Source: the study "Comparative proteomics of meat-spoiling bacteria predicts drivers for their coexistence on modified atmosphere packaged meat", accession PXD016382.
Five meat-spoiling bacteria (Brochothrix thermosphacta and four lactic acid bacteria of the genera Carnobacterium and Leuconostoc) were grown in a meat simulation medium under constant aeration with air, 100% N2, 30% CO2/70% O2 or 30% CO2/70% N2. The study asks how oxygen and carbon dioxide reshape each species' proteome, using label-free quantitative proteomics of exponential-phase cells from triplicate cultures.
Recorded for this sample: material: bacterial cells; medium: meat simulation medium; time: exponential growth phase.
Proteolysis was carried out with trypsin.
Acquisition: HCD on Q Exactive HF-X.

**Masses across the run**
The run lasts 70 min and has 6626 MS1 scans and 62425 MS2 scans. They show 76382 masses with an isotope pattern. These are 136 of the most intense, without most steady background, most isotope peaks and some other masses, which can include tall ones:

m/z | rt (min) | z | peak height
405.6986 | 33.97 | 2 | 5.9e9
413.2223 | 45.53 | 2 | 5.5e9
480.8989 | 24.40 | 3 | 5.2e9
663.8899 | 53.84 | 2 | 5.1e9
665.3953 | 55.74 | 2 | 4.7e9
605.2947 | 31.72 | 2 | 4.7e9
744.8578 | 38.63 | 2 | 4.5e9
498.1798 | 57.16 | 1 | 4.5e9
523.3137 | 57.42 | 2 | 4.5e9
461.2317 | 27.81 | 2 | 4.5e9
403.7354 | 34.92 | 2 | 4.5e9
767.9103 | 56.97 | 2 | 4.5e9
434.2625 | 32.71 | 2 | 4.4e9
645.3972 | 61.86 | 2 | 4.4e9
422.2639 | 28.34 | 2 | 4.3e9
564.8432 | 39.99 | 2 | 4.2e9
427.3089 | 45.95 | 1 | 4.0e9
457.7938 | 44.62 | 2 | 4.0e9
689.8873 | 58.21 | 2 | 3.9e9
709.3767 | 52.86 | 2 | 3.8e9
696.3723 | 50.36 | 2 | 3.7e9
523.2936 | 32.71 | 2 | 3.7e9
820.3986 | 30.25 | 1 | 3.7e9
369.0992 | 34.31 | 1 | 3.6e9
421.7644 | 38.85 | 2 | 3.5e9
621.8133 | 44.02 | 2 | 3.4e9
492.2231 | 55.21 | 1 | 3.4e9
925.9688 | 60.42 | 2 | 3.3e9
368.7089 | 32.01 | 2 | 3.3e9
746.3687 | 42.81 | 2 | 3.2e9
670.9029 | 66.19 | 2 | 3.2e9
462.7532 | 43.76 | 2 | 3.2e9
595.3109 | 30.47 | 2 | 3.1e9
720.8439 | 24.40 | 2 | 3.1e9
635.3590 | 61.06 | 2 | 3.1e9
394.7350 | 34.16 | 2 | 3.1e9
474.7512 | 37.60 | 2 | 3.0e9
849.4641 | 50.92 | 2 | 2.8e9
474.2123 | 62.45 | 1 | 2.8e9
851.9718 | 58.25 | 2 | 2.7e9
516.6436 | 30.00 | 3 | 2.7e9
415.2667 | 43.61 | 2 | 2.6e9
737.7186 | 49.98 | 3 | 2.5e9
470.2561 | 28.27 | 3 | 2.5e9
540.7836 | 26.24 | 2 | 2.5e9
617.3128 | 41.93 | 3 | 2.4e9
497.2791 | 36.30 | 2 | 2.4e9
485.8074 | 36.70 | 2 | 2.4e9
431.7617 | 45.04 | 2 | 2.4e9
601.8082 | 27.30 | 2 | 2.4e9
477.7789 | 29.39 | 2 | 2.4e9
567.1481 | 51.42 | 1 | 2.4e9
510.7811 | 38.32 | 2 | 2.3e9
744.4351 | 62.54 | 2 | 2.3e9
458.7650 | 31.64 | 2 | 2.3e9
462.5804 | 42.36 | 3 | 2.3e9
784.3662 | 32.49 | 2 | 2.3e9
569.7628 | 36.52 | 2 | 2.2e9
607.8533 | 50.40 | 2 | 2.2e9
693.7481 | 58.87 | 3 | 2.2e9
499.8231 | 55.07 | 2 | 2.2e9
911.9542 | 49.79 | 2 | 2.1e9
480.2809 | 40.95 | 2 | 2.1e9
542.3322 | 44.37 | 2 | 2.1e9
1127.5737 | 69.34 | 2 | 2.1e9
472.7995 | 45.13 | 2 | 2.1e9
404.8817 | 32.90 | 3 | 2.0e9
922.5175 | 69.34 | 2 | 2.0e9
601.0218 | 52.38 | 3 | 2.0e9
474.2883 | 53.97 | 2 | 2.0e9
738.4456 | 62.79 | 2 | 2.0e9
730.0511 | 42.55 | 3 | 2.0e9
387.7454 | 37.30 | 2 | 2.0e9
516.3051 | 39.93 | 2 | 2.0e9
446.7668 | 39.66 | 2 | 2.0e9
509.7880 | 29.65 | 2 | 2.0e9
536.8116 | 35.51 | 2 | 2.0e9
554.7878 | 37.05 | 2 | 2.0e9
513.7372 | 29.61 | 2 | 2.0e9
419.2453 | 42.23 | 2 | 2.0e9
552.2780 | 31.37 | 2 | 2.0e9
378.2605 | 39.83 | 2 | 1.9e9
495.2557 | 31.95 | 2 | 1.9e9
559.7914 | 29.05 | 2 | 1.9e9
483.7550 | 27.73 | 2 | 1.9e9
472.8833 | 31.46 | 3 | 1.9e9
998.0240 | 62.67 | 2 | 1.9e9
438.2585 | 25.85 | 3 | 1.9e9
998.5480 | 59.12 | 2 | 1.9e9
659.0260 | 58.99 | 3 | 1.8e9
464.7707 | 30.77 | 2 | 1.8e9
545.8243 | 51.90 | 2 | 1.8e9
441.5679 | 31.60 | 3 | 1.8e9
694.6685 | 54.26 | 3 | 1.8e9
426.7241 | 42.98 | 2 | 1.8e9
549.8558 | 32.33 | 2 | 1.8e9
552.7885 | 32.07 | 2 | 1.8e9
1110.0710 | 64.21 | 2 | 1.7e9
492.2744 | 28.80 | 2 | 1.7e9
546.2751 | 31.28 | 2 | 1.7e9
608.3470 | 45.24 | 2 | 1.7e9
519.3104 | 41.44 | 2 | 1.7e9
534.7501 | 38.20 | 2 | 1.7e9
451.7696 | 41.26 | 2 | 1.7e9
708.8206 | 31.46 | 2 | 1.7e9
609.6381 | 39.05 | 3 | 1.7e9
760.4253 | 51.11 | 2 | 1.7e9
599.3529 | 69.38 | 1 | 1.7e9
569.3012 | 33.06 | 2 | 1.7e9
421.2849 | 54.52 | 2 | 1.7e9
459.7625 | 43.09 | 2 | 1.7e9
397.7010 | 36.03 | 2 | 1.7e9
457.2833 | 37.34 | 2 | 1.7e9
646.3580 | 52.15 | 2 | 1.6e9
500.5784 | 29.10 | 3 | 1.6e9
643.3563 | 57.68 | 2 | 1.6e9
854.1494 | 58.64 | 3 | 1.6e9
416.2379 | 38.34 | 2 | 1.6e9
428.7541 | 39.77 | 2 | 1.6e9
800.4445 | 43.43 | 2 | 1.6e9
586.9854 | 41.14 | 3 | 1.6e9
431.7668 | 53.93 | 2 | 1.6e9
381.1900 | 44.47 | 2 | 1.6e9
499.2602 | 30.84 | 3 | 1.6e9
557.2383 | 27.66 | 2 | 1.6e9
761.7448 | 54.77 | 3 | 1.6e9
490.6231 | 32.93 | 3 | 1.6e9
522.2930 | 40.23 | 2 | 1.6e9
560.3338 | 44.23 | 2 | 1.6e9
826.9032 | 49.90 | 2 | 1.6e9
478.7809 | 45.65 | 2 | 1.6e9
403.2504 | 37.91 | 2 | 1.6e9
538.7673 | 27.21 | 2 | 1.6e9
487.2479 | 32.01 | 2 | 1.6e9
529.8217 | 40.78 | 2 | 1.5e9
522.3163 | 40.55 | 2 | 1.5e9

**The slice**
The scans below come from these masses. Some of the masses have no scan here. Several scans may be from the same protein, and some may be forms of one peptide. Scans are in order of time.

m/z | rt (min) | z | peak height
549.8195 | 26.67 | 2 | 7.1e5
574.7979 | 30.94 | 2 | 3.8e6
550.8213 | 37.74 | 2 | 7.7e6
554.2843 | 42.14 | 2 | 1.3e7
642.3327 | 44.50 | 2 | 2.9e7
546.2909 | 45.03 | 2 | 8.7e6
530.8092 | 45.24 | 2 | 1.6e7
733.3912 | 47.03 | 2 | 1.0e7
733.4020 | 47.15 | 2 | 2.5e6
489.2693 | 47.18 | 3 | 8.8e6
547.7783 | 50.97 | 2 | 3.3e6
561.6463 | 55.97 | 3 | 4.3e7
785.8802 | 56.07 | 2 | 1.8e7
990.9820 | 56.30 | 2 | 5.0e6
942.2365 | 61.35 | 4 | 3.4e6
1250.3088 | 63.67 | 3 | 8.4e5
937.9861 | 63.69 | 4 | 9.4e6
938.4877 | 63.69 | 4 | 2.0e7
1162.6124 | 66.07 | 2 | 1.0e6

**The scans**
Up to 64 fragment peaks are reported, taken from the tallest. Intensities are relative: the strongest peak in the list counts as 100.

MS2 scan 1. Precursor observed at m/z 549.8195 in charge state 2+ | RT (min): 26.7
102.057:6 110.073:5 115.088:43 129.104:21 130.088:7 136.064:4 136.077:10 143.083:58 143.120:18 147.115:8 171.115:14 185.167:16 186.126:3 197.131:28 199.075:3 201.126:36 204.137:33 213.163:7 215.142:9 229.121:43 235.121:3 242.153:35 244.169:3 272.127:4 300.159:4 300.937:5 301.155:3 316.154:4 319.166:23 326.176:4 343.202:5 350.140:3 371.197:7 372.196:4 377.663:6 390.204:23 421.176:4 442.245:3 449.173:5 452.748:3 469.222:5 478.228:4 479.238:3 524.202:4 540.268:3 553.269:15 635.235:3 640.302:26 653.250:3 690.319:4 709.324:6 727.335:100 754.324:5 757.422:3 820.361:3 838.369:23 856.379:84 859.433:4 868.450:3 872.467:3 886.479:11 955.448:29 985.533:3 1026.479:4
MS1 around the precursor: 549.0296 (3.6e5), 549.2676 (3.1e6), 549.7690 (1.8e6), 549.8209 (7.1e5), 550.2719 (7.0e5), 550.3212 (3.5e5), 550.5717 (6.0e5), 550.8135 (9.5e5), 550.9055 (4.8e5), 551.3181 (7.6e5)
Proposed peptides:
- IVETTIHSAK (good)
Source protein: DNA alkylation repair protein (RAK27_04515, A0AAW9K033)
Ion assignments:
102.057 6 Imm-E
110.073 5 Imm-H
115.088 43 unknown
129.104 21 y1-H2O
130.088 7 y1-NH3
136.064 4 unknown
136.077 10 unknown
143.083 58 unknown
143.120 18 unknown
147.115 8 y1
171.115 14 unknown
185.167 16 a2
186.126 3 unknown
197.131 28 unknown
199.075 3 unknown
201.126 36 y2-NH3
204.137 33 unknown
213.163 7 b2
215.142 9 unknown
229.121 43 unknown
235.121 3 unknown
242.153 35 unknown
244.169 3 unknown
272.127 4 unknown
300.159 4 unknown
300.937 5 unknown
301.155 3 unknown
316.154 4 unknown
319.166 23 unknown
326.176 4 unknown
343.202 5 unknown
350.140 3 unknown
371.197 7 unknown
372.196 4 unknown
377.663 6 unknown
390.204 23 unknown
421.176 4 unknown
442.245 3 y4
449.173 5 unknown
452.748 3 unknown
469.222 5 unknown
478.228 4 unknown
479.238 3 unknown
524.202 4 unknown
540.268 3 unknown
553.269 15 unknown
635.235 3 unknown
640.302 26 unknown
653.250 3 unknown
690.319 4 unknown
709.324 6 unknown
727.335 100 unknown
754.324 5 unknown
757.422 3 y7
820.361 3 unknown
838.369 23 unknown
856.379 84 unknown
859.433 4 unknown
868.450 3 y8-H2O
872.467 3 unknown
886.479 11 y8
955.448 29 unknown
985.533 3 y9
1026.479 4 unknown

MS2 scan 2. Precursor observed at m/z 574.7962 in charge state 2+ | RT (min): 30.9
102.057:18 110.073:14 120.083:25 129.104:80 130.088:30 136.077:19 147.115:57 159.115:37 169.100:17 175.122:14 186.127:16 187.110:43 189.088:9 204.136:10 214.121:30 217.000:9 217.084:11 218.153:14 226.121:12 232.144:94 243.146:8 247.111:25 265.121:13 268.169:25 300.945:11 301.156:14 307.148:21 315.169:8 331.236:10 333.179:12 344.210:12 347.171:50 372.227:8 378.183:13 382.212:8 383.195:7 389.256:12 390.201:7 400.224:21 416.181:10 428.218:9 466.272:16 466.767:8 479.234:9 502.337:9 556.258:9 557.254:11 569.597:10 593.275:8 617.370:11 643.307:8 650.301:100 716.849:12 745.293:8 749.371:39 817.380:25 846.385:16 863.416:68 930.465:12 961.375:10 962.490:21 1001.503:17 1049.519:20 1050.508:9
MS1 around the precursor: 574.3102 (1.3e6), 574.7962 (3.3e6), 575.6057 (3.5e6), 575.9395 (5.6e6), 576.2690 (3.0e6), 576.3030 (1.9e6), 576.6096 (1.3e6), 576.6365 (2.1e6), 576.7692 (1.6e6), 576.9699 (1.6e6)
Proposed peptides:
- VSVNVGNTAC[Carbamidomethyl]K (firm)
Source protein: DNA alkylation repair protein (RAK27_04515, A0AAW9K033)
Ion assignments:
102.057 18 unknown
110.073 14 unknown
120.083 25 unknown
129.104 80 y1-H2O
130.088 30 y1-NH3
136.077 19 unknown
147.115 57 y1
159.115 37 a2
169.100 17 b2-H2O
175.122 14 unknown
186.127 16 VN-CO internal
187.110 43 b2
189.088 9 unknown
204.136 10 unknown
214.121 30 VN internal
217.000 9 unknown
217.084 11 unknown
218.153 14 unknown
226.121 12 unknown
232.144 94 unknown
243.146 8 unknown
247.111 25 unknown
265.121 13 unknown
268.169 25 b3-H2O
300.945 11 unknown
301.156 14 SVN internal
307.148 21 y2
315.169 8 unknown
331.236 10 unknown
333.179 12 unknown
344.210 12 unknown
347.171 50 unknown
372.227 8 a4
378.183 13 y3
382.212 8 b4-H2O
383.195 7 b4-NH3
389.256 12 unknown
390.201 7 unknown
400.224 21 b4
416.181 10 unknown
428.218 9 unknown
466.272 16 unknown
466.767 8 unknown
479.234 9 y4
502.337 9 unknown
556.258 9 unknown
557.254 11 unknown
569.597 10 unknown
593.275 8 y5
617.370 11 unknown
643.307 8 unknown
650.301 100 y6
716.849 12 unknown
745.293 8 unknown
749.371 39 y7
817.380 25 unknown
846.385 16 y8-NH3
863.416 68 y8
930.465 12 unknown
961.375 10 unknown
962.490 21 y9
1001.503 17 unknown
1049.519 20 y10
1050.508 9 unknown
Looks chimeric with: TDLDRTDLAK (2+), giving b2 217.084 | y2 218.153 | y3 331.236 | b7 817.380 | b8 930.465 | b9 1001.503

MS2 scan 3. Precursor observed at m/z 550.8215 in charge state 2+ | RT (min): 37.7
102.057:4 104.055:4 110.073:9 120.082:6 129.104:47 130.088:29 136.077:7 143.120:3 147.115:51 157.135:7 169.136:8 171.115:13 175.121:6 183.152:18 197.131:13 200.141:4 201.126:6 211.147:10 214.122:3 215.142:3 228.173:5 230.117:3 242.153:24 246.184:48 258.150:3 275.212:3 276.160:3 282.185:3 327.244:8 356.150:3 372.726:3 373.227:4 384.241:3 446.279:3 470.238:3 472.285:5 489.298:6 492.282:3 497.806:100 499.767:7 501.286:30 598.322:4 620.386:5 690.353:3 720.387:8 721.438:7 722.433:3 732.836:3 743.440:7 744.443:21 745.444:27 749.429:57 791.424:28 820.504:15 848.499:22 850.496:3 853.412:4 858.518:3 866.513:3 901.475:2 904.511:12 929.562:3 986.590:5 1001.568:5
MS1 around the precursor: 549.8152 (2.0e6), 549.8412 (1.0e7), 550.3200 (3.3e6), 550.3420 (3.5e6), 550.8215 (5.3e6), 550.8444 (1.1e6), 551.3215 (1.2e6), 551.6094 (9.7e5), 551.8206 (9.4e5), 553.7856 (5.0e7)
Proposed peptides:
- VPIATETIEK (firm)
Source protein: DNA alkylation repair protein (RAK27_04515, A0AAW9K033)
Ion assignments:
102.057 4 Imm-E
104.055 4 unknown
110.073 9 unknown
120.082 6 unknown
129.104 47 y1-H2O
130.088 29 y1-NH3
136.077 7 unknown
143.120 3 unknown
147.115 51 y1
157.135 7 unknown
169.136 8 a2
171.115 13 unknown
175.121 6 unknown
183.152 18 unknown
197.131 13 b2
200.141 4 unknown
201.126 6 unknown
211.147 10 unknown
214.122 3 unknown
215.142 3 unknown
228.173 5 unknown
230.117 3 unknown
242.153 24 unknown
246.184 48 unknown
258.150 3 y2-H2O
275.212 3 unknown
276.160 3 y2
282.185 3 PIA internal
327.244 8 unknown
356.150 3 unknown
372.726 3 unknown
373.227 4 unknown
384.241 3 unknown
446.279 3 unknown
470.238 3 unknown
472.285 5 y4-H2O
489.298 6 unknown
492.282 3 y9-H2O^2
497.806 100 unknown
499.767 7 unknown
501.286 30 y9^2
598.322 4 unknown
620.386 5 unknown
690.353 3 unknown
720.387 8 y6
721.438 7 unknown
722.433 3 unknown
732.836 3 unknown
743.440 7 unknown
744.443 21 unknown
745.444 27 unknown
749.429 57 unknown
791.424 28 y7
820.504 15 unknown
848.499 22 unknown
850.496 3 unknown
853.412 4 unknown
858.518 3 unknown
866.513 3 unknown
901.475 2 unknown
904.511 12 y8
929.562 3 unknown
986.590 5 unknown
1001.568 5 y9

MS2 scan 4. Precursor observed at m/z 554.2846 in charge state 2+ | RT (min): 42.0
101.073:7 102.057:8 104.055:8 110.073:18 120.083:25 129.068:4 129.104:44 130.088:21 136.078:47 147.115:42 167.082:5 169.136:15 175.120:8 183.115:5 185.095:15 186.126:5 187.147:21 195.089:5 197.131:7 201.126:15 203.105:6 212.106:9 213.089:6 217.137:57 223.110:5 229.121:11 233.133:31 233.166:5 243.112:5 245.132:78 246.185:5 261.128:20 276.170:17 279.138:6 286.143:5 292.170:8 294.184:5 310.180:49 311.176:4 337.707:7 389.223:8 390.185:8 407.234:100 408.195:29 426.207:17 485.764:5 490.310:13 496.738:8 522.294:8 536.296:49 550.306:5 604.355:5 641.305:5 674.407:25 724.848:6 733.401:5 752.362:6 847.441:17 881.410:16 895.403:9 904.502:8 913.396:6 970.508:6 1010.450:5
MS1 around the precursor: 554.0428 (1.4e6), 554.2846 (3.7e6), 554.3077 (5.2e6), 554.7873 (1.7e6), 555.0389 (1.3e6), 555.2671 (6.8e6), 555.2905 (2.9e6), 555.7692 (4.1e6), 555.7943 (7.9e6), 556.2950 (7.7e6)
Proposed peptides:
- M[Oxidation]LNENPFVK (firm)
Source protein: N-acetyldiaminopimelate deacetylase (RAK27_06825, A0AAW9JS69)
Ion assignments:
101.073 7 unknown
102.057 8 Imm-E
104.055 8 Imm-M
110.073 18 unknown
120.083 25 Imm-F
129.068 4 unknown
129.104 44 y1-H2O
130.088 21 y1-NH3
136.078 47 unknown
147.115 42 y1
167.082 5 unknown
169.136 15 unknown
175.120 8 unknown
183.115 5 unknown
185.095 15 unknown
186.126 5 unknown
187.147 21 unknown
195.089 5 unknown
197.131 7 b2-CH4SO
201.126 15 unknown
203.105 6 unknown
212.106 9 unknown
213.089 6 unknown
217.137 57 unknown
223.110 5 unknown
229.121 11 unknown
233.133 31 a2
233.166 5 unknown
243.112 5 unknown
245.132 78 unknown
246.185 5 y2
261.128 20 b2
276.170 17 unknown
279.138 6 unknown
286.143 5 unknown
292.170 8 unknown
294.184 5 unknown
310.180 49 unknown
311.176 4 b3-CH4SO
337.707 7 unknown
389.223 8 unknown
390.185 8 unknown
407.234 100 unknown
408.195 29 unknown
426.207 17 unknown
485.764 5 unknown
490.310 13 y4
496.738 8 unknown
522.294 8 unknown
536.296 49 unknown
550.306 5 unknown
604.355 5 y5
641.305 5 unknown
674.407 25 unknown
724.848 6 unknown
733.401 5 y6
752.362 6 unknown
847.441 17 y7
881.410 16 unknown
895.403 9 unknown
904.502 8 unknown
913.396 6 unknown
970.508 6 unknown
1010.450 5 unknown

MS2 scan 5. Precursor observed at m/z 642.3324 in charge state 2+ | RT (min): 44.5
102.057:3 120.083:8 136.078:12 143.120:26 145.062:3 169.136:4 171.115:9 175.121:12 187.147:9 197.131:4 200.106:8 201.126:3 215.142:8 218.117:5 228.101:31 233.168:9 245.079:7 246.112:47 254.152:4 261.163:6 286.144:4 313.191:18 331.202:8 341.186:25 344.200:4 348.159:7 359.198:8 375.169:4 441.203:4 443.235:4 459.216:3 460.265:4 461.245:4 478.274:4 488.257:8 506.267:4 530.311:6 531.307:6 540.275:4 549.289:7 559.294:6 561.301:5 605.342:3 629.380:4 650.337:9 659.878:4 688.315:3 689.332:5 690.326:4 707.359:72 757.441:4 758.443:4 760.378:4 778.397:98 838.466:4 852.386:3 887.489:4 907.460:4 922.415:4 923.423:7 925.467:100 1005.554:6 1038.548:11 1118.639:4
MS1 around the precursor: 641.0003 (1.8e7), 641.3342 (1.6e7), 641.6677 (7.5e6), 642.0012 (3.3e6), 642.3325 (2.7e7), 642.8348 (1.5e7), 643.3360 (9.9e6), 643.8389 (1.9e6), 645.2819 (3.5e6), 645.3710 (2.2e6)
Proposed peptides:
- SGTLFAGTC[Carbamidomethyl]TIR (firm)
Source protein: N-acetyldiaminopimelate deacetylase (RAK27_06825, A0AAW9JS69)
Ion assignments:
102.057 3 unknown
120.083 8 Imm-F
136.078 12 unknown
143.120 26 unknown
145.062 3 b2
169.136 4 unknown
171.115 9 unknown
175.121 12 y1
187.147 9 TL-CO internal
197.131 4 TL-H2O internal
200.106 8 unknown
201.126 3 unknown
215.142 8 TL internal
218.117 5 a3
228.101 31 b3-H2O
233.168 9 LF-CO internal
245.079 7 unknown
246.112 47 b3
254.152 4 unknown
261.163 6 LF internal
286.144 4 unknown
313.191 18 unknown
331.202 8 a4
341.186 25 b4-H2O
344.200 4 unknown
348.159 7 unknown
359.198 8 b4
375.169 4 unknown
441.203 4 unknown
443.235 4 unknown
459.216 3 unknown
460.265 4 unknown
461.245 4 unknown
478.274 4 a5
488.257 8 b5-H2O
506.267 4 b5
530.311 6 unknown
531.307 6 unknown
540.275 4 unknown
549.289 7 y4
559.294 6 b6-H2O
561.301 5 y10-H2O^2
605.342 3 unknown
629.380 4 unknown
650.337 9 y5
659.878 4 unknown
688.315 3 unknown
689.332 5 unknown
690.326 4 unknown
707.359 72 y6
757.441 4 unknown
758.443 4 unknown
760.378 4 unknown
778.397 98 y7
838.466 4 unknown
852.386 3 unknown
887.489 4 unknown
907.460 4 y8-H2O
922.415 4 unknown
923.423 7 unknown
925.467 100 y8
1005.554 6 unknown
1038.548 11 y9
1118.639 4 unknown
Looks chimeric with: RLC[Carbamidomethyl]EEYALEQVNIQR (3+), giving y4 530.311 | y5 629.380 | b5 688.315 | y6 757.441 | b7 922.415

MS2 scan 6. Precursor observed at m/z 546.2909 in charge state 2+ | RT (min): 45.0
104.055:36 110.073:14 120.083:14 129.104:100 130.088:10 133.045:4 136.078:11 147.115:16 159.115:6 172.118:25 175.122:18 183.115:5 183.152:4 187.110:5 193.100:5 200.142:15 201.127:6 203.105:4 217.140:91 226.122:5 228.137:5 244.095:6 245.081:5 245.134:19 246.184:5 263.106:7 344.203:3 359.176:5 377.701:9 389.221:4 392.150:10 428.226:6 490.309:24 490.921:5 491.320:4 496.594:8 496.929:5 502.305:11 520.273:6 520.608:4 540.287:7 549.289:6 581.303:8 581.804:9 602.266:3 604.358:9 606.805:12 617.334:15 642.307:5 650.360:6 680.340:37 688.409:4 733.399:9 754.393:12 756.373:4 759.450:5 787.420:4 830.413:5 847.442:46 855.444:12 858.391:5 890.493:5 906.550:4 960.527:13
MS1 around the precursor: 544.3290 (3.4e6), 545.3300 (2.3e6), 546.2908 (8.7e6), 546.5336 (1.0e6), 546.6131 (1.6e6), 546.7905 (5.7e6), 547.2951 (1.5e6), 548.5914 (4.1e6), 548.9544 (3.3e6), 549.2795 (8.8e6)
Compared with scan 4, the neutral mass is about 15.99 Da lighter. The peaks in common include scan 4's y1, y2, y4, y5, y6 and y7. Moved by the same mass: scan 4's b2 to 245.134.
Proposed peptides:
- MLNENPFVK (firm)
Source protein: N-acetyldiaminopimelate deacetylase (RAK27_06825, A0AAW9JS69)
Ion assignments:
104.055 36 Imm-M
110.073 14 unknown
120.083 14 Imm-F
129.104 100 y1-H2O
130.088 10 y1-NH3
133.045 4 unknown
136.078 11 unknown
147.115 16 y1
159.115 6 unknown
172.118 25 unknown
175.122 18 unknown
183.115 5 unknown
183.152 4 unknown
187.110 5 unknown
193.100 5 unknown
200.142 15 unknown
201.127 6 unknown
203.105 4 unknown
217.140 91 a2
226.122 5 unknown
228.137 5 unknown
244.095 6 unknown
245.081 5 unknown
245.134 19 b2
246.184 5 y2
263.106 7 unknown
344.203 3 PFV internal
359.176 5 b3
377.701 9 unknown
389.221 4 unknown
392.150 10 unknown
428.226 6 unknown
490.309 24 y4
490.921 5 unknown
491.320 4 unknown
496.594 8 unknown
496.929 5 unknown
502.305 11 unknown
520.273 6 unknown
520.608 4 unknown
540.287 7 unknown
549.289 6 unknown
581.303 8 unknown
581.804 9 unknown
602.266 3 b5
604.358 9 y5
606.805 12 unknown
617.334 15 unknown
642.307 5 unknown
650.360 6 unknown
680.340 37 unknown
688.409 4 unknown
733.399 9 y6
754.393 12 unknown
756.373 4 unknown
759.450 5 unknown
787.420 4 unknown
830.413 5 y7-NH3
847.442 46 y7
855.444 12 unknown
858.391 5 unknown
890.493 5 unknown
906.550 4 unknown
960.527 13 y8

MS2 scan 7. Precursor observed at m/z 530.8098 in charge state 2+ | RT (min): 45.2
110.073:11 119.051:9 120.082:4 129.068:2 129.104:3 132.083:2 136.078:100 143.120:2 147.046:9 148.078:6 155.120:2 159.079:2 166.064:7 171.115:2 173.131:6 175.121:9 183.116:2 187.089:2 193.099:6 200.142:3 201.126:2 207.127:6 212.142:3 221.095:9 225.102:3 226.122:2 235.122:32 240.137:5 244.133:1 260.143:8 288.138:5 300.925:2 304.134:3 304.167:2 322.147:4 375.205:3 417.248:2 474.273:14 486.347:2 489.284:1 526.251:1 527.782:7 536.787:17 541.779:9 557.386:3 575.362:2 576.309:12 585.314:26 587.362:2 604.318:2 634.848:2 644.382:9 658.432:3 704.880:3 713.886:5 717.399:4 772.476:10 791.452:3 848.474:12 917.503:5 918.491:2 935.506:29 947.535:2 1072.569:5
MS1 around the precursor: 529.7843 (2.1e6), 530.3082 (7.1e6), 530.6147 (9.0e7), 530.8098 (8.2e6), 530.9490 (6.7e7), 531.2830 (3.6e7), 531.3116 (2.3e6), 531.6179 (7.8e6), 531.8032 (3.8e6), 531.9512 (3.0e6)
Proposed peptides:
- TWNTAIVVR picked at isotope +1 (fair)
Source protein: N-acetyldiaminopimelate deacetylase (RAK27_06825, A0AAW9JS69), if the peptide is right
Ion assignments:
110.073 11 unknown
119.051 9 unknown
120.082 4 unknown
129.068 2 unknown
129.104 3 unknown
132.083 2 unknown
136.078 100 unknown
143.120 2 unknown
147.046 9 unknown
148.078 6 unknown
155.120 2 unknown
159.079 2 unknown
166.064 7 unknown
171.115 2 unknown
173.131 6 unknown
175.121 9 y1
183.116 2 unknown
187.089 2 unknown
193.099 6 unknown
200.142 3 unknown
201.126 2 unknown
207.127 6 unknown
212.142 3 unknown
221.095 9 unknown
225.102 3 unknown
226.122 2 unknown
235.122 32 unknown
240.137 5 unknown
244.133 1 unknown
260.143 8 a2
288.138 5 b2
300.925 2 unknown
304.134 3 unknown
304.167 2 unknown
322.147 4 unknown
375.205 3 unknown
417.248 2 unknown
474.273 14 unknown
486.347 2 y4
489.284 1 unknown
526.251 1 unknown
527.782 7 unknown
536.787 17 unknown
541.779 9 unknown
557.386 3 y5
575.362 2 unknown
576.309 12 unknown
585.314 26 unknown
587.362 2 unknown
604.318 2 unknown
634.848 2 unknown
644.382 9 unknown
658.432 3 y6
704.880 3 unknown
713.886 5 unknown
717.399 4 unknown
772.476 10 y7
791.452 3 unknown
848.474 12 unknown
917.503 5 unknown
918.491 2 unknown
935.506 29 unknown
947.535 2 unknown
1072.569 5 unknown

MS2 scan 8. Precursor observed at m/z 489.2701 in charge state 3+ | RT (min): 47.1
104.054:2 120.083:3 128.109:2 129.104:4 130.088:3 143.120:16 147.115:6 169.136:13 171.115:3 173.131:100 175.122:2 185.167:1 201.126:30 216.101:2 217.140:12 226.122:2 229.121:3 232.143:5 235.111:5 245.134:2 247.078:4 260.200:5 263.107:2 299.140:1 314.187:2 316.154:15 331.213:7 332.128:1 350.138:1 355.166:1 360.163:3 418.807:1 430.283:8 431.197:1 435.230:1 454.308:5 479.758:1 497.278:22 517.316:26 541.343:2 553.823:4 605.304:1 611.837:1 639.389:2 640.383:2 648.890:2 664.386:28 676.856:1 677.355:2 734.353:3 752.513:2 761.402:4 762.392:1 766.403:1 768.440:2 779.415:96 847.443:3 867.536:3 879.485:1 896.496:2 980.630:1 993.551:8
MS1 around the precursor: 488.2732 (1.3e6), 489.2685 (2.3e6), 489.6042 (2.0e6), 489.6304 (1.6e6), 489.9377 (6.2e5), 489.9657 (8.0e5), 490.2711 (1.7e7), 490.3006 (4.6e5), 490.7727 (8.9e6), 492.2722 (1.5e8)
Proposed peptides:
- IMDLPQEHLEIK (good)
Source protein: N-acetyldiaminopimelate deacetylase (RAK27_06825, A0AAW9JS69)
Ion assignments:
104.054 2 Imm-M
120.083 3 unknown
128.109 2 unknown
129.104 4 y1-H2O
130.088 3 y1-NH3
143.120 16 unknown
147.115 6 y1
169.136 13 unknown
171.115 3 unknown
173.131 100 unknown
175.122 2 unknown
185.167 1 unknown
201.126 30 unknown
216.101 2 unknown
217.140 12 a2
226.122 2 unknown
229.121 3 unknown
232.143 5 unknown
235.111 5 unknown
245.134 2 b2
247.078 4 unknown
260.200 5 y2
263.107 2 unknown
299.140 1 unknown
314.187 2 unknown
316.154 15 unknown
331.213 7 unknown
332.128 1 unknown
350.138 1 unknown
355.166 1 unknown
360.163 3 b3
418.807 1 unknown
430.283 8 unknown
431.197 1 unknown
435.230 1 unknown
454.308 5 unknown
479.758 1 unknown
497.278 22 y8^2
517.316 26 unknown
541.343 2 unknown
553.823 4 y9^2
605.304 1 unknown
611.837 1 unknown
639.389 2 y5
640.383 2 unknown
648.890 2 unknown
664.386 28 unknown
676.856 1 y11^2
677.355 2 y11^2 iso1
734.353 3 unknown
752.513 2 unknown
761.402 4 unknown
762.392 1 unknown
766.403 1 unknown
768.440 2 y6
779.415 96 unknown
847.443 3 unknown
867.536 3 unknown
879.485 1 unknown
896.496 2 y7
980.630 1 unknown
993.551 8 y8

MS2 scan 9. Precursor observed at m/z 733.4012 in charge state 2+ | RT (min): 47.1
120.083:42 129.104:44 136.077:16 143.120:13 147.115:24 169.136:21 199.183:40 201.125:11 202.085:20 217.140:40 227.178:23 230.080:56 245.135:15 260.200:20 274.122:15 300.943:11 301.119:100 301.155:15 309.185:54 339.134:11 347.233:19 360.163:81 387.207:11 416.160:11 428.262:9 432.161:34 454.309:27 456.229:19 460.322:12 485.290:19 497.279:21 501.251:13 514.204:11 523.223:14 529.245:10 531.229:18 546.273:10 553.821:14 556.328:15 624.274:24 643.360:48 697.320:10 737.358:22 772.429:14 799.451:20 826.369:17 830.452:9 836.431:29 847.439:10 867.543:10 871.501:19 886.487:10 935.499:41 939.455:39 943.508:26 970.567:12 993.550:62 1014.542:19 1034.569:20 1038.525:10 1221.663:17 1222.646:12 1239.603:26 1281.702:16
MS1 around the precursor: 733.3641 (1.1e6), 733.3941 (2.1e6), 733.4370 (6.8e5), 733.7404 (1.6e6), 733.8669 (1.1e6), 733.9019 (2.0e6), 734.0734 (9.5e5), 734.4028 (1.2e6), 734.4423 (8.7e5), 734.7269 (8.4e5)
The same neutral mass as scan 8, in a different charge state and at about the same time. Shared peaks include that scan's b2, b3, y1, y2, y8, y8^2 and y9^2.
Proposed peptides:
- IMDLPQEHLEIK (good)
Source protein: N-acetyldiaminopimelate deacetylase (RAK27_06825, A0AAW9JS69)
Ion assignments:
120.083 42 unknown
129.104 44 y1-H2O
136.077 16 unknown
143.120 13 unknown
147.115 24 y1
169.136 21 unknown
199.183 40 unknown
201.125 11 unknown
202.085 20 unknown
217.140 40 a2
227.178 23 unknown
230.080 56 unknown
245.135 15 b2
260.200 20 y2
274.122 15 unknown
300.943 11 unknown
301.119 100 unknown
301.155 15 unknown
309.185 54 unknown
339.134 11 unknown
347.233 19 unknown
360.163 81 b3
387.207 11 unknown
416.160 11 unknown
428.262 9 unknown
432.161 34 unknown
454.309 27 unknown
456.229 19 unknown
460.322 12 unknown
485.290 19 unknown
497.279 21 y8^2
501.251 13 unknown
514.204 11 unknown
523.223 14 unknown
529.245 10 unknown
531.229 18 unknown
546.273 10 unknown
553.821 14 y9^2
556.328 15 unknown
624.274 24 unknown
643.360 48 unknown
697.320 10 unknown
737.358 22 unknown
772.429 14 unknown
799.451 20 unknown
826.369 17 unknown
830.452 9 unknown
836.431 29 unknown
847.439 10 unknown
867.543 10 unknown
871.501 19 unknown
886.487 10 unknown
935.499 41 unknown
939.455 39 unknown
943.508 26 unknown
970.567 12 unknown
993.550 62 y8
1014.542 19 unknown
1034.569 20 unknown
1038.525 10 unknown
1221.663 17 y10
1222.646 12 unknown
1239.603 26 unknown
1281.702 16 unknown
Looks chimeric with: DNAMVVVITNM[Oxidation]DK (2+), giving b2 230.080 | b3 301.119 | b4 432.161 | y4 523.223 | b5 531.229 | y5 624.274 | y6 737.358 | y7 836.431 | y8 935.499 | b9 943.508 | y9 1034.569

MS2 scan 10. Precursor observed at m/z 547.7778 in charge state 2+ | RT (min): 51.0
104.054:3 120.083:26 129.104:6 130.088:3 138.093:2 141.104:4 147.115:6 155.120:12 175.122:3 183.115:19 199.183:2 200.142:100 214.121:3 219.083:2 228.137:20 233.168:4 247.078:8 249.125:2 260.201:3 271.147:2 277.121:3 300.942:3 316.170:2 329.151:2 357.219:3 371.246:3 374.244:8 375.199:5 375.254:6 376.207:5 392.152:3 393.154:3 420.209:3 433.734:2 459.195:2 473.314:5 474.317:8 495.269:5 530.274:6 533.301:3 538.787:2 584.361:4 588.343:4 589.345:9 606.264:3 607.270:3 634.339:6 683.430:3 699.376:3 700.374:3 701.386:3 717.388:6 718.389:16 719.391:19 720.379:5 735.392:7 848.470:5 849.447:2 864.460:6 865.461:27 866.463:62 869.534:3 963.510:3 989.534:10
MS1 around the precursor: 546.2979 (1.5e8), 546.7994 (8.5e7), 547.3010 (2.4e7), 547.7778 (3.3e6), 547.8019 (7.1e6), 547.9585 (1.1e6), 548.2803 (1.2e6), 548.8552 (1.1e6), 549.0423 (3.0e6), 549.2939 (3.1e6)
Proposed peptides:
- MDLTTIMNR (good)
Source protein: DNA alkylation repair protein (RAK27_04515, A0AAW9K033)
Ion assignments:
104.054 3 Imm-M
120.083 26 unknown
129.104 6 unknown
130.088 3 unknown
138.093 2 unknown
141.104 4 unknown
147.115 6 unknown
155.120 12 unknown
175.122 3 y1
183.115 19 unknown
199.183 2 unknown
200.142 100 unknown
214.121 3 unknown
219.083 2 a2
228.137 20 unknown
233.168 4 unknown
247.078 8 b2
249.125 2 unknown
260.201 3 unknown
271.147 2 unknown
277.121 3 unknown
300.942 3 unknown
316.170 2 unknown
329.151 2 unknown
357.219 3 unknown
371.246 3 unknown
374.244 8 unknown
375.199 5 unknown
375.254 6 unknown
376.207 5 unknown
392.152 3 unknown
393.154 3 unknown
420.209 3 y3
433.734 2 unknown
459.195 2 unknown
473.314 5 unknown
474.317 8 unknown
495.269 5 unknown
530.274 6 unknown
533.301 3 unknown
538.787 2 unknown
584.361 4 unknown
588.343 4 unknown
589.345 9 unknown
606.264 3 unknown
607.270 3 unknown
634.339 6 y5
683.430 3 unknown
699.376 3 unknown
700.374 3 unknown
701.386 3 unknown
717.388 6 y6-H2O
718.389 16 unknown
719.391 19 unknown
720.379 5 unknown
735.392 7 y6
848.470 5 y7
849.447 2 unknown
864.460 6 unknown
865.461 27 unknown
866.463 62 unknown
869.534 3 unknown
963.510 3 y8
989.534 10 unknown
Looks chimeric with: NLFEDVNIK (2+), giving y1 147.115 | b2 228.137 | y2 260.201 | y3 374.244 | y4 473.314 | y5 588.343 | y7 864.460

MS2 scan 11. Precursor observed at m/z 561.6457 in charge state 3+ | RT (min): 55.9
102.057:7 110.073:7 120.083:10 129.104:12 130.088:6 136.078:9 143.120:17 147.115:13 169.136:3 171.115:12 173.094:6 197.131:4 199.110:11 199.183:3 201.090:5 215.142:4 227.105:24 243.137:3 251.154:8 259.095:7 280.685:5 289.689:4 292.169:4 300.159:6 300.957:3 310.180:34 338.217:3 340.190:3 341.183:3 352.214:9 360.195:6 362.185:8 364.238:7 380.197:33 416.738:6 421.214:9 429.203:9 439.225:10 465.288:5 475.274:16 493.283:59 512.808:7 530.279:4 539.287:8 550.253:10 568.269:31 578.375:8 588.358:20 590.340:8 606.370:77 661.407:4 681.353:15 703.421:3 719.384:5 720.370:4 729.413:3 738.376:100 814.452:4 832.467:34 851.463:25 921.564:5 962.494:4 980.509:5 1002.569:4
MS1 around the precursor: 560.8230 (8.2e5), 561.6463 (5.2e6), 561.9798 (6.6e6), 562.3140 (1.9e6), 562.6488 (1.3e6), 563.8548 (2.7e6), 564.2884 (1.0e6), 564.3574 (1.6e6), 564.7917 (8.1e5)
Proposed peptides:
- ELHLIPEIGLEEYK (firm)
Source protein: N-acetyldiaminopimelate deacetylase (RAK27_06825, A0AAW9JS69)
Ion assignments:
102.057 7 a1
110.073 7 Imm-H
120.083 10 unknown
129.104 12 y1-H2O
130.088 6 y1-NH3
136.078 9 Imm-Y
143.120 17 IG-CO internal
147.115 13 y1
169.136 3 unknown
171.115 12 IG internal
173.094 6 unknown
197.131 4 unknown
199.110 11 PE-CO internal
199.183 3 unknown
201.090 5 unknown
215.142 4 a2
227.105 24 PE internal
243.137 3 b2
251.154 8 LH internal
259.095 7 EE internal
280.685 5 unknown
289.689 4 unknown
292.169 4 y2-H2O
300.159 6 EIG internal
300.957 3 unknown
310.180 34 y2
338.217 3 unknown
340.190 3 IPE internal
341.183 3 y5^2
352.214 9 b6^2
360.195 6 unknown
362.185 8 b3-H2O
364.238 7 LHL internal
380.197 33 b3
416.738 6 b7^2
421.214 9 y3-H2O
429.203 9 GLEE internal
439.225 10 y3
465.288 5 a4
475.274 16 b4-H2O
493.283 59 b4
512.808 7 unknown
530.279 4 y9-H2O^2
539.287 8 y9^2
550.253 10 y4-H2O
568.269 31 y4
578.375 8 a5
588.358 20 b5-H2O
590.340 8 unknown
606.370 77 b5
661.407 4 unknown
681.353 15 y5
703.421 3 b6
719.384 5 unknown
720.370 4 y6-H2O
729.413 3 unknown
738.376 100 y6
814.452 4 b7-H2O
832.467 34 b7
851.463 25 y7
921.564 5 unknown
962.494 4 y8-H2O
980.509 5 y8
1002.569 4 b9

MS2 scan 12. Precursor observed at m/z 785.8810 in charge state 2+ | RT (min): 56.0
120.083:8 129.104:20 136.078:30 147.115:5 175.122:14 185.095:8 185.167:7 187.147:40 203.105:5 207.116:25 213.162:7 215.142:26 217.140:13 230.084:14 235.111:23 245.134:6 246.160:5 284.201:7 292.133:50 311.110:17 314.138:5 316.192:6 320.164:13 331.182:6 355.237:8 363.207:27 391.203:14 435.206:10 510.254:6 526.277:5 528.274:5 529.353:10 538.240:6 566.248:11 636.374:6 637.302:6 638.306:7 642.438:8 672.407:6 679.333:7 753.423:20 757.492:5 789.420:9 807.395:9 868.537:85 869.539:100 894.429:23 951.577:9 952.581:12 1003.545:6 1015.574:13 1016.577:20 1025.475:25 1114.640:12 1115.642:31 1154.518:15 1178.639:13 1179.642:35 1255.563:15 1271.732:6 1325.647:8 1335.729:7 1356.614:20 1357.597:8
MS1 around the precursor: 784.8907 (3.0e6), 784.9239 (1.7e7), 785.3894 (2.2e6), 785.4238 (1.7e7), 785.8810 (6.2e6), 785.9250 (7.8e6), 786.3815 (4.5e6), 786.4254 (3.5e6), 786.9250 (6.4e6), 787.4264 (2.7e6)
Proposed peptides:
- TLTTEMSQLMMER (firm)
Source protein: N-acetyldiaminopimelate deacetylase (RAK27_06825, A0AAW9JS69)
Ion assignments:
120.083 8 unknown
129.104 20 unknown
136.078 30 unknown
147.115 5 unknown
175.122 14 y1
185.095 8 unknown
185.167 7 unknown
187.147 40 a2
203.105 5 unknown
207.116 25 unknown
213.162 7 unknown
215.142 26 b2
217.140 13 unknown
230.084 14 unknown
235.111 23 unknown
245.134 6 unknown
246.160 5 unknown
284.201 7 unknown
292.133 50 unknown
311.110 17 unknown
314.138 5 unknown
316.192 6 b3
320.164 13 unknown
331.182 6 unknown
355.237 8 unknown
363.207 27 unknown
391.203 14 unknown
435.206 10 y3
510.254 6 unknown
526.277 5 unknown
528.274 5 b5-H2O
529.353 10 unknown
538.240 6 unknown
566.248 11 y4
636.374 6 unknown
637.302 6 unknown
638.306 7 unknown
642.438 8 unknown
672.407 6 unknown
679.333 7 y5
753.423 20 unknown
757.492 5 unknown
789.420 9 unknown
807.395 9 y6
868.537 85 unknown
869.539 100 unknown
894.429 23 y7
951.577 9 unknown
952.581 12 unknown
1003.545 6 unknown
1015.574 13 unknown
1016.577 20 unknown
1025.475 25 y8
1114.640 12 unknown
1115.642 31 unknown
1154.518 15 y9
1178.639 13 unknown
1179.642 35 unknown
1255.563 15 y10
1271.732 6 unknown
1325.647 8 unknown
1335.729 7 unknown
1356.614 20 y11
1357.597 8 unknown
Looks chimeric with: AYGVYM[Oxidation]PELGLLAR (2+), giving b2 235.111 | y2 246.160 | b3 292.133 | b4 391.203 | y5 529.353 | y6 642.438 | y8 868.537 | y9 1015.574 | y10 1178.639

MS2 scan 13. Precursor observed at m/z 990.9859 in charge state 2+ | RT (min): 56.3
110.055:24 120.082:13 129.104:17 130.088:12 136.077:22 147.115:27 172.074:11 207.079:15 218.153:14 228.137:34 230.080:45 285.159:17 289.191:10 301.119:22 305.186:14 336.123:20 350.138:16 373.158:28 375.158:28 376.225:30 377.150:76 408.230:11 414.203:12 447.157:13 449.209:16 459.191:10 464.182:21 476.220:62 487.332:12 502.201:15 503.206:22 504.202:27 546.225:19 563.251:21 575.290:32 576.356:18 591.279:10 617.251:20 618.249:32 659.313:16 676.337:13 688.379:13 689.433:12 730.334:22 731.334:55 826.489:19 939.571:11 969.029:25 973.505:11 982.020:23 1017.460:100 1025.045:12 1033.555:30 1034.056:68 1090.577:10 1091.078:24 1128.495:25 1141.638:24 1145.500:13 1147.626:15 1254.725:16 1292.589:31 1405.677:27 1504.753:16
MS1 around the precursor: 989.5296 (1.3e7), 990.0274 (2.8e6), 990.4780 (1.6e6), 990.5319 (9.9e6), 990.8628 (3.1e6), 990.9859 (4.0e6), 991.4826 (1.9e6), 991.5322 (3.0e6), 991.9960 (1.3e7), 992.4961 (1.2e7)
Proposed peptides:
- DNFVVLFQPAEENESGGK picked at isotope +1 (firm)
Source protein: N-acetyldiaminopimelate deacetylase (RAK27_06825, A0AAW9JS69)
Ion assignments:
110.055 24 unknown
120.082 13 Imm-F
129.104 17 y1-H2O
130.088 12 y1-NH3
136.077 22 unknown
147.115 27 y1
172.074 11 unknown
207.079 15 unknown
218.153 14 unknown
228.137 34 unknown
230.080 45 b2
285.159 17 unknown
289.191 10 unknown
301.119 22 unknown
305.186 14 unknown
336.123 20 unknown
350.138 16 unknown
373.158 28 unknown
375.158 28 unknown
376.225 30 unknown
377.150 76 b3
408.230 11 unknown
414.203 12 unknown
447.157 13 unknown
449.209 16 unknown
459.191 10 b4-NH3
464.182 21 unknown
476.220 62 b4
487.332 12 unknown
502.201 15 unknown
503.206 22 unknown
504.202 27 unknown
546.225 19 unknown
563.251 21 unknown
575.290 32 b5
576.356 18 unknown
591.279 10 y6
617.251 20 unknown
618.249 32 unknown
659.313 16 unknown
676.337 13 unknown
688.379 13 b6
689.433 12 unknown
730.334 22 unknown
731.334 55 unknown
826.489 19 unknown
939.571 11 unknown
969.029 25 unknown
973.505 11 unknown
982.020 23 unknown
1017.460 100 y10
1025.045 12 unknown
1033.555 30 unknown
1034.056 68 unknown
1090.577 10 unknown
1091.078 24 unknown
1128.495 25 y11-NH3
1141.638 24 unknown
1145.500 13 unknown
1147.626 15 unknown
1254.725 16 unknown
1292.589 31 y12
1405.677 27 y13
1504.753 16 y14

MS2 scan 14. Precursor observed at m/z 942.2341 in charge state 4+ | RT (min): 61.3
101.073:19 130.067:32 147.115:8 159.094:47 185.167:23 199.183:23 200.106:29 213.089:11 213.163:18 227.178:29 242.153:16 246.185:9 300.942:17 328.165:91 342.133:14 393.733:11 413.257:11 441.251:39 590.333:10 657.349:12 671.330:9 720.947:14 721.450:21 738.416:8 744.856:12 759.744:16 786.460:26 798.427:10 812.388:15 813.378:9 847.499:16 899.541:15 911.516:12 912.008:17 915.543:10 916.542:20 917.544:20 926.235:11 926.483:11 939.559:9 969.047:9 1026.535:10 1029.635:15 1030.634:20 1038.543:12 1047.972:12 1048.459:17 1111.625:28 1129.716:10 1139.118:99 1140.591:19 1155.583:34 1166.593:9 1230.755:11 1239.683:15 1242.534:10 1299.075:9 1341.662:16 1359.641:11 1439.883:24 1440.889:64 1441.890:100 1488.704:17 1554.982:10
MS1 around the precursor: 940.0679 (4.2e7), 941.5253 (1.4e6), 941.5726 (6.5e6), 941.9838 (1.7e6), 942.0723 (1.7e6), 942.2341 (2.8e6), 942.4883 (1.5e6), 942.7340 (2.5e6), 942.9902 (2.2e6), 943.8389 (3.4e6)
Proposed peptides:
- LVYDHGLLDEWM[Oxidation]PDEIYALHVQPDLPVGTIGSR picked at isotope +1 (good)
Source protein: N-acetyldiaminopimelate deacetylase (RAK27_06825, A0AAW9JS69)
Ion assignments:
101.073 19 Imm-Q
130.067 32 unknown
147.115 8 unknown
159.094 47 Imm-W
185.167 23 a2
199.183 23 unknown
200.106 29 unknown
213.089 11 unknown
213.163 18 b2
227.178 29 unknown
242.153 16 unknown
246.185 9 unknown
300.942 17 unknown
328.165 91 unknown
342.133 14 PDE internal
393.733 11 y8^2
413.257 11 unknown
441.251 39 unknown
590.333 10 y6
657.349 12 unknown
671.330 9 b11^2
720.947 14 unknown
721.450 21 unknown
738.416 8 y14^2
744.856 12 b12^2
759.744 16 y21^3
786.460 26 y8
798.427 10 b7
812.388 15 unknown
813.378 9 unknown
847.499 16 unknown
899.541 15 y9
911.516 12 b8
912.008 17 y17^2
915.543 10 unknown
916.542 20 unknown
917.544 20 unknown
926.235 11 unknown
926.483 11 unknown
939.559 9 unknown
969.047 9 unknown
1026.535 10 b9
1029.635 15 unknown
1030.634 20 unknown
1038.543 12 unknown
1047.972 12 unknown
1048.459 17 unknown
1111.625 28 y11
1129.716 10 unknown
1139.118 99 y21^2
1140.591 19 unknown
1155.583 34 b10
1166.593 9 unknown
1230.755 11 unknown
1239.683 15 y12
1242.534 10 unknown
1299.075 9 unknown
1341.662 16 b11
1359.641 11 unknown
1439.883 24 unknown
1440.889 64 unknown
1441.890 100 unknown
1488.704 17 b12
1554.982 10 unknown

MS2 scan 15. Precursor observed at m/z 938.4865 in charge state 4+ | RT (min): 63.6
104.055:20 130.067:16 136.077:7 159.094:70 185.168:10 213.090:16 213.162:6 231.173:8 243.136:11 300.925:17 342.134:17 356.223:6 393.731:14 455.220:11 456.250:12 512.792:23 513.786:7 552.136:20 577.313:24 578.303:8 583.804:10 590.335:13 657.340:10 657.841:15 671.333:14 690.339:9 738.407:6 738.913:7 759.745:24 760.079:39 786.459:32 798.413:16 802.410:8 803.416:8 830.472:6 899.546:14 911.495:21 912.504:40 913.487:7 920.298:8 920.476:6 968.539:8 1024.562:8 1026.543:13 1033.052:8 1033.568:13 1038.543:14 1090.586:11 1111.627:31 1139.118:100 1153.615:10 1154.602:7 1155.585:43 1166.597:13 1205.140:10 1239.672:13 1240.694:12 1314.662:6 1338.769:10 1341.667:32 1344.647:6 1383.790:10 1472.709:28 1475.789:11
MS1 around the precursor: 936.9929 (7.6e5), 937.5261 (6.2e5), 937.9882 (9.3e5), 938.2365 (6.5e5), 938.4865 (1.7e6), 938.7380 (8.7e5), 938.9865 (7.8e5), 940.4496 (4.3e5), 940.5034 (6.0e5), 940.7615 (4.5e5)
Proposed peptides:
- LVYDHGLLDEWMPDEIYALHVQPDLPVGTIGSR picked at isotope +2 (firm)
Source protein: N-acetyldiaminopimelate deacetylase (RAK27_06825, A0AAW9JS69)
Ion assignments:
104.055 20 Imm-M
130.067 16 unknown
136.077 7 Imm-Y
159.094 70 Imm-W
185.168 10 a2
213.090 16 PD internal
213.162 6 b2
231.173 8 unknown
243.136 11 EI internal
300.925 17 unknown
342.134 17 PDE internal
356.223 6 unknown
393.731 14 y8^2
455.220 11 PDEI internal
456.250 12 b8^2
512.792 23 unknown
513.786 7 unknown
552.136 20 unknown
577.313 24 unknown
578.303 8 b10^2
583.804 10 unknown
590.335 13 y6
657.340 10 unknown
657.841 15 unknown
671.333 14 b11^2
690.339 9 unknown
738.407 6 y14^2
738.913 7 y14^2 iso1
759.745 24 y21^3
760.079 39 y21^3 iso1
786.459 32 y8
798.413 16 b7
802.410 8 unknown
803.416 8 y22^3
830.472 6 y16^2
899.546 14 y9
911.495 21 b8
912.504 40 b8 iso1
913.487 7 unknown
920.298 8 unknown
920.476 6 unknown
968.539 8 y18^2
1024.562 8 y19-NH3^2
1026.543 13 b9
1033.052 8 y19^2
1033.568 13 unknown
1038.543 14 unknown
1090.586 11 y20^2
1111.627 31 y11
1139.118 100 y21^2
1153.615 10 unknown
1154.602 7 unknown
1155.585 43 b10
1166.597 13 unknown
1205.140 10 unknown
1239.672 13 y12
1240.694 12 unknown
1314.662 6 unknown
1338.769 10 y13
1341.667 32 b11
1344.647 6 unknown
1383.790 10 unknown
1472.709 28 b12
1475.789 11 y14

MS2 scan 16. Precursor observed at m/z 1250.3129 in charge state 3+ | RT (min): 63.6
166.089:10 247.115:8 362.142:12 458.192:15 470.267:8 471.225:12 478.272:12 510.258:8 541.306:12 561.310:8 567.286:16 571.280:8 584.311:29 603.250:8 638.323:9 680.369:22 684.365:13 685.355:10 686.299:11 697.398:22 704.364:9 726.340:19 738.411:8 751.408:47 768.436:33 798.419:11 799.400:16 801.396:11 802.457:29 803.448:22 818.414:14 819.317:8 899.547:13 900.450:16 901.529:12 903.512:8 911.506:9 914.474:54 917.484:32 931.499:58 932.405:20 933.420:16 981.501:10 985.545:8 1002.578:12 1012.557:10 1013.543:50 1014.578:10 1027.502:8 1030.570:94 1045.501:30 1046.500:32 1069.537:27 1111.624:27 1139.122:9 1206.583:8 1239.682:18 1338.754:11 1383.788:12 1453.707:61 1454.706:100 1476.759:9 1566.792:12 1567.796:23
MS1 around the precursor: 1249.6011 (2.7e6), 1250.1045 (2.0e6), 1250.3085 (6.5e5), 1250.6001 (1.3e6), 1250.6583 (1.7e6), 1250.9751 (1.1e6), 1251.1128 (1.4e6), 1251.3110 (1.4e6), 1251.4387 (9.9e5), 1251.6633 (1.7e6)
Proposed peptides:
- LVYDHGLLDEWMPDEIYALHVQPDLPVGTIGSR (good)
Source protein: N-acetyldiaminopimelate deacetylase (RAK27_06825, A0AAW9JS69)
Ion assignments:
166.089 10 unknown
247.115 8 unknown
362.142 12 unknown
458.192 15 unknown
470.267 8 unknown
471.225 12 unknown
478.272 12 unknown
510.258 8 unknown
541.306 12 unknown
561.310 8 unknown
567.286 16 unknown
571.280 8 unknown
584.311 29 unknown
603.250 8 unknown
638.323 9 unknown
680.369 22 unknown
684.365 13 unknown
685.355 10 unknown
686.299 11 unknown
697.398 22 unknown
704.364 9 unknown
726.340 19 unknown
738.411 8 y14^2
751.408 47 unknown
768.436 33 y8-H2O
798.419 11 b7
799.400 16 unknown
801.396 11 unknown
802.457 29 unknown
803.448 22 unknown
818.414 14 unknown
819.317 8 unknown
899.547 13 y9
900.450 16 unknown
901.529 12 unknown
903.512 8 unknown
911.506 9 b8
914.474 54 unknown
917.484 32 unknown
931.499 58 unknown
932.405 20 unknown
933.420 16 unknown
981.501 10 unknown
985.545 8 unknown
1002.578 12 unknown
1012.557 10 unknown
1013.543 50 unknown
1014.578 10 y10
1027.502 8 unknown
1030.570 94 unknown
1045.501 30 b17^2
1046.500 32 unknown
1069.537 27 unknown
1111.624 27 y11
1139.122 9 y21^2
1206.583 8 unknown
1239.682 18 y12
1338.754 11 y13
1383.788 12 unknown
1453.707 61 unknown
1454.706 100 b12-H2O
1476.759 9 unknown
1566.792 12 unknown
1567.796 23 unknown

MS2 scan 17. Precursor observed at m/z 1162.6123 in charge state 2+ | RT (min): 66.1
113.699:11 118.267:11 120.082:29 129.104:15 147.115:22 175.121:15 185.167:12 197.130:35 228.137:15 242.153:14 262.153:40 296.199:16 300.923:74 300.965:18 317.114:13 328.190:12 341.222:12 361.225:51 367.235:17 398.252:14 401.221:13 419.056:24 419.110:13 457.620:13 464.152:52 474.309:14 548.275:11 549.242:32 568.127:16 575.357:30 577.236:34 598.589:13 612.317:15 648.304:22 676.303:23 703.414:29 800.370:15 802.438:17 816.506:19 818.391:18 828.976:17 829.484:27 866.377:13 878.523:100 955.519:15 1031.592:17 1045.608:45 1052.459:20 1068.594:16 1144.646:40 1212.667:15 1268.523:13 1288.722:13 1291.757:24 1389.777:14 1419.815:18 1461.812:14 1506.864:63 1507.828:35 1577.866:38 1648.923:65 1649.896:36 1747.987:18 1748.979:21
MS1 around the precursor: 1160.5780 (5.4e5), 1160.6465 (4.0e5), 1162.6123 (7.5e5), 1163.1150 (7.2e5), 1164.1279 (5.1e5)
Proposed peptides:
- SNDM[Oxidation]IVAASQFVTQLQTIVSR (firm)
Source protein: N-acetyldiaminopimelate deacetylase (RAK27_06825, A0AAW9JS69)
Ion assignments:
113.699 11 unknown
118.267 11 unknown
120.082 29 Imm-F
129.104 15 unknown
147.115 22 unknown
175.121 15 y1
185.167 12 unknown
197.130 35 unknown
228.137 15 unknown
242.153 14 VAA internal
262.153 40 y2
296.199 16 unknown
300.923 74 unknown
300.965 18 unknown
317.114 13 b3
328.190 12 unknown
341.222 12 unknown
361.225 51 y3
367.235 17 unknown
398.252 14 unknown
401.221 13 unknown
419.056 24 unknown
419.110 13 unknown
457.620 13 unknown
464.152 52 b4
474.309 14 y4
548.275 11 unknown
549.242 32 a5
568.127 16 unknown
575.357 30 y5
577.236 34 b5
598.589 13 unknown
612.317 15 unknown
648.304 22 unknown
676.303 23 b6
703.414 29 y6
800.370 15 b8-H2O
802.438 17 unknown
816.506 19 y7
818.391 18 b8
828.976 17 unknown
829.484 27 unknown
866.377 13 unknown
878.523 100 unknown
955.519 15 unknown
1031.592 17 unknown
1045.608 45 y9
1052.459 20 unknown
1068.594 16 unknown
1144.646 40 unknown
1212.667 15 unknown
1268.523 13 unknown
1288.722 13 unknown
1291.757 24 y11
1389.777 14 unknown
1419.815 18 y12
1461.812 14 unknown
1506.864 63 y13
1507.828 35 unknown
1577.866 38 y14
1648.923 65 y15
1649.896 36 unknown
1747.987 18 y16
1748.979 21 y16 iso1

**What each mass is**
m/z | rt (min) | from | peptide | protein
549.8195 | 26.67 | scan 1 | IVETTIHSAK | DNA alkylation repair protein (A0AAW9K033)
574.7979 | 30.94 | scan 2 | VSVNVGNTAC[Carbamidomethyl]K | DNA alkylation repair protein (A0AAW9K033)
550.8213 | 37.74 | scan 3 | VPIATETIEK | DNA alkylation repair protein (A0AAW9K033)
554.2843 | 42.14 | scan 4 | M[Oxidation]LNENPFVK | N-acetyldiaminopimelate deacetylase (A0AAW9JS69)
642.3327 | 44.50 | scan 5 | SGTLFAGTC[Carbamidomethyl]TIR | N-acetyldiaminopimelate deacetylase (A0AAW9JS69)
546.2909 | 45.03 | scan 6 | MLNENPFVK | N-acetyldiaminopimelate deacetylase (A0AAW9JS69)
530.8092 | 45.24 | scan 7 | TWNTAIVVR picked at isotope +1 (uncertain) | N-acetyldiaminopimelate deacetylase (A0AAW9JS69), if the peptide is right
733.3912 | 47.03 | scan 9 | IMDLPQEHLEIK | N-acetyldiaminopimelate deacetylase (A0AAW9JS69)
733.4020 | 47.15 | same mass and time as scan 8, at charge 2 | IMDLPQEHLEIK | N-acetyldiaminopimelate deacetylase (A0AAW9JS69)
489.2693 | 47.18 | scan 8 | IMDLPQEHLEIK | N-acetyldiaminopimelate deacetylase (A0AAW9JS69)
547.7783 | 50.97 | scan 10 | MDLTTIMNR | DNA alkylation repair protein (A0AAW9K033)
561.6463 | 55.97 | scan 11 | ELHLIPEIGLEEYK | N-acetyldiaminopimelate deacetylase (A0AAW9JS69)
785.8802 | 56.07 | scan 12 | TLTTEMSQLMMER | N-acetyldiaminopimelate deacetylase (A0AAW9JS69)
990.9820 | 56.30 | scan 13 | DNFVVLFQPAEENESGGK picked at isotope +1 | N-acetyldiaminopimelate deacetylase (A0AAW9JS69)
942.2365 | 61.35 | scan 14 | LVYDHGLLDEWM[Oxidation]PDEIYALHVQPDLPVGTIGSR picked at isotope +1 | N-acetyldiaminopimelate deacetylase (A0AAW9JS69)
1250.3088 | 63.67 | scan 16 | LVYDHGLLDEWMPDEIYALHVQPDLPVGTIGSR | N-acetyldiaminopimelate deacetylase (A0AAW9JS69)
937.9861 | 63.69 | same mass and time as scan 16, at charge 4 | LVYDHGLLDEWMPDEIYALHVQPDLPVGTIGSR | N-acetyldiaminopimelate deacetylase (A0AAW9JS69)
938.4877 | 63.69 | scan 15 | LVYDHGLLDEWMPDEIYALHVQPDLPVGTIGSR picked at isotope +2 | N-acetyldiaminopimelate deacetylase (A0AAW9JS69)
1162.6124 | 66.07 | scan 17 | SNDM[Oxidation]IVAASQFVTQLQTIVSR | N-acetyldiaminopimelate deacetylase (A0AAW9JS69)

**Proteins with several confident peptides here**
- Scans 1, 2, 3 and 10: 4 peptides of DNA alkylation repair protein (RAK27_04515, A0AAW9K033). These scans cover residues 1-9, 156-165 and 200-220 of its 236 residues.
- Scans 4, 5, 6, 8, 9, 11, 12, 13, 14, 15, 16 and 17: 8 peptides of N-acetyldiaminopimelate deacetylase (RAK27_06825, A0AAW9JS69). These scans cover residues 1-9, 13-26, 35-46, 118-180, 196-216 and 252-264 of its 378 residues. Scan 7 may belong here too.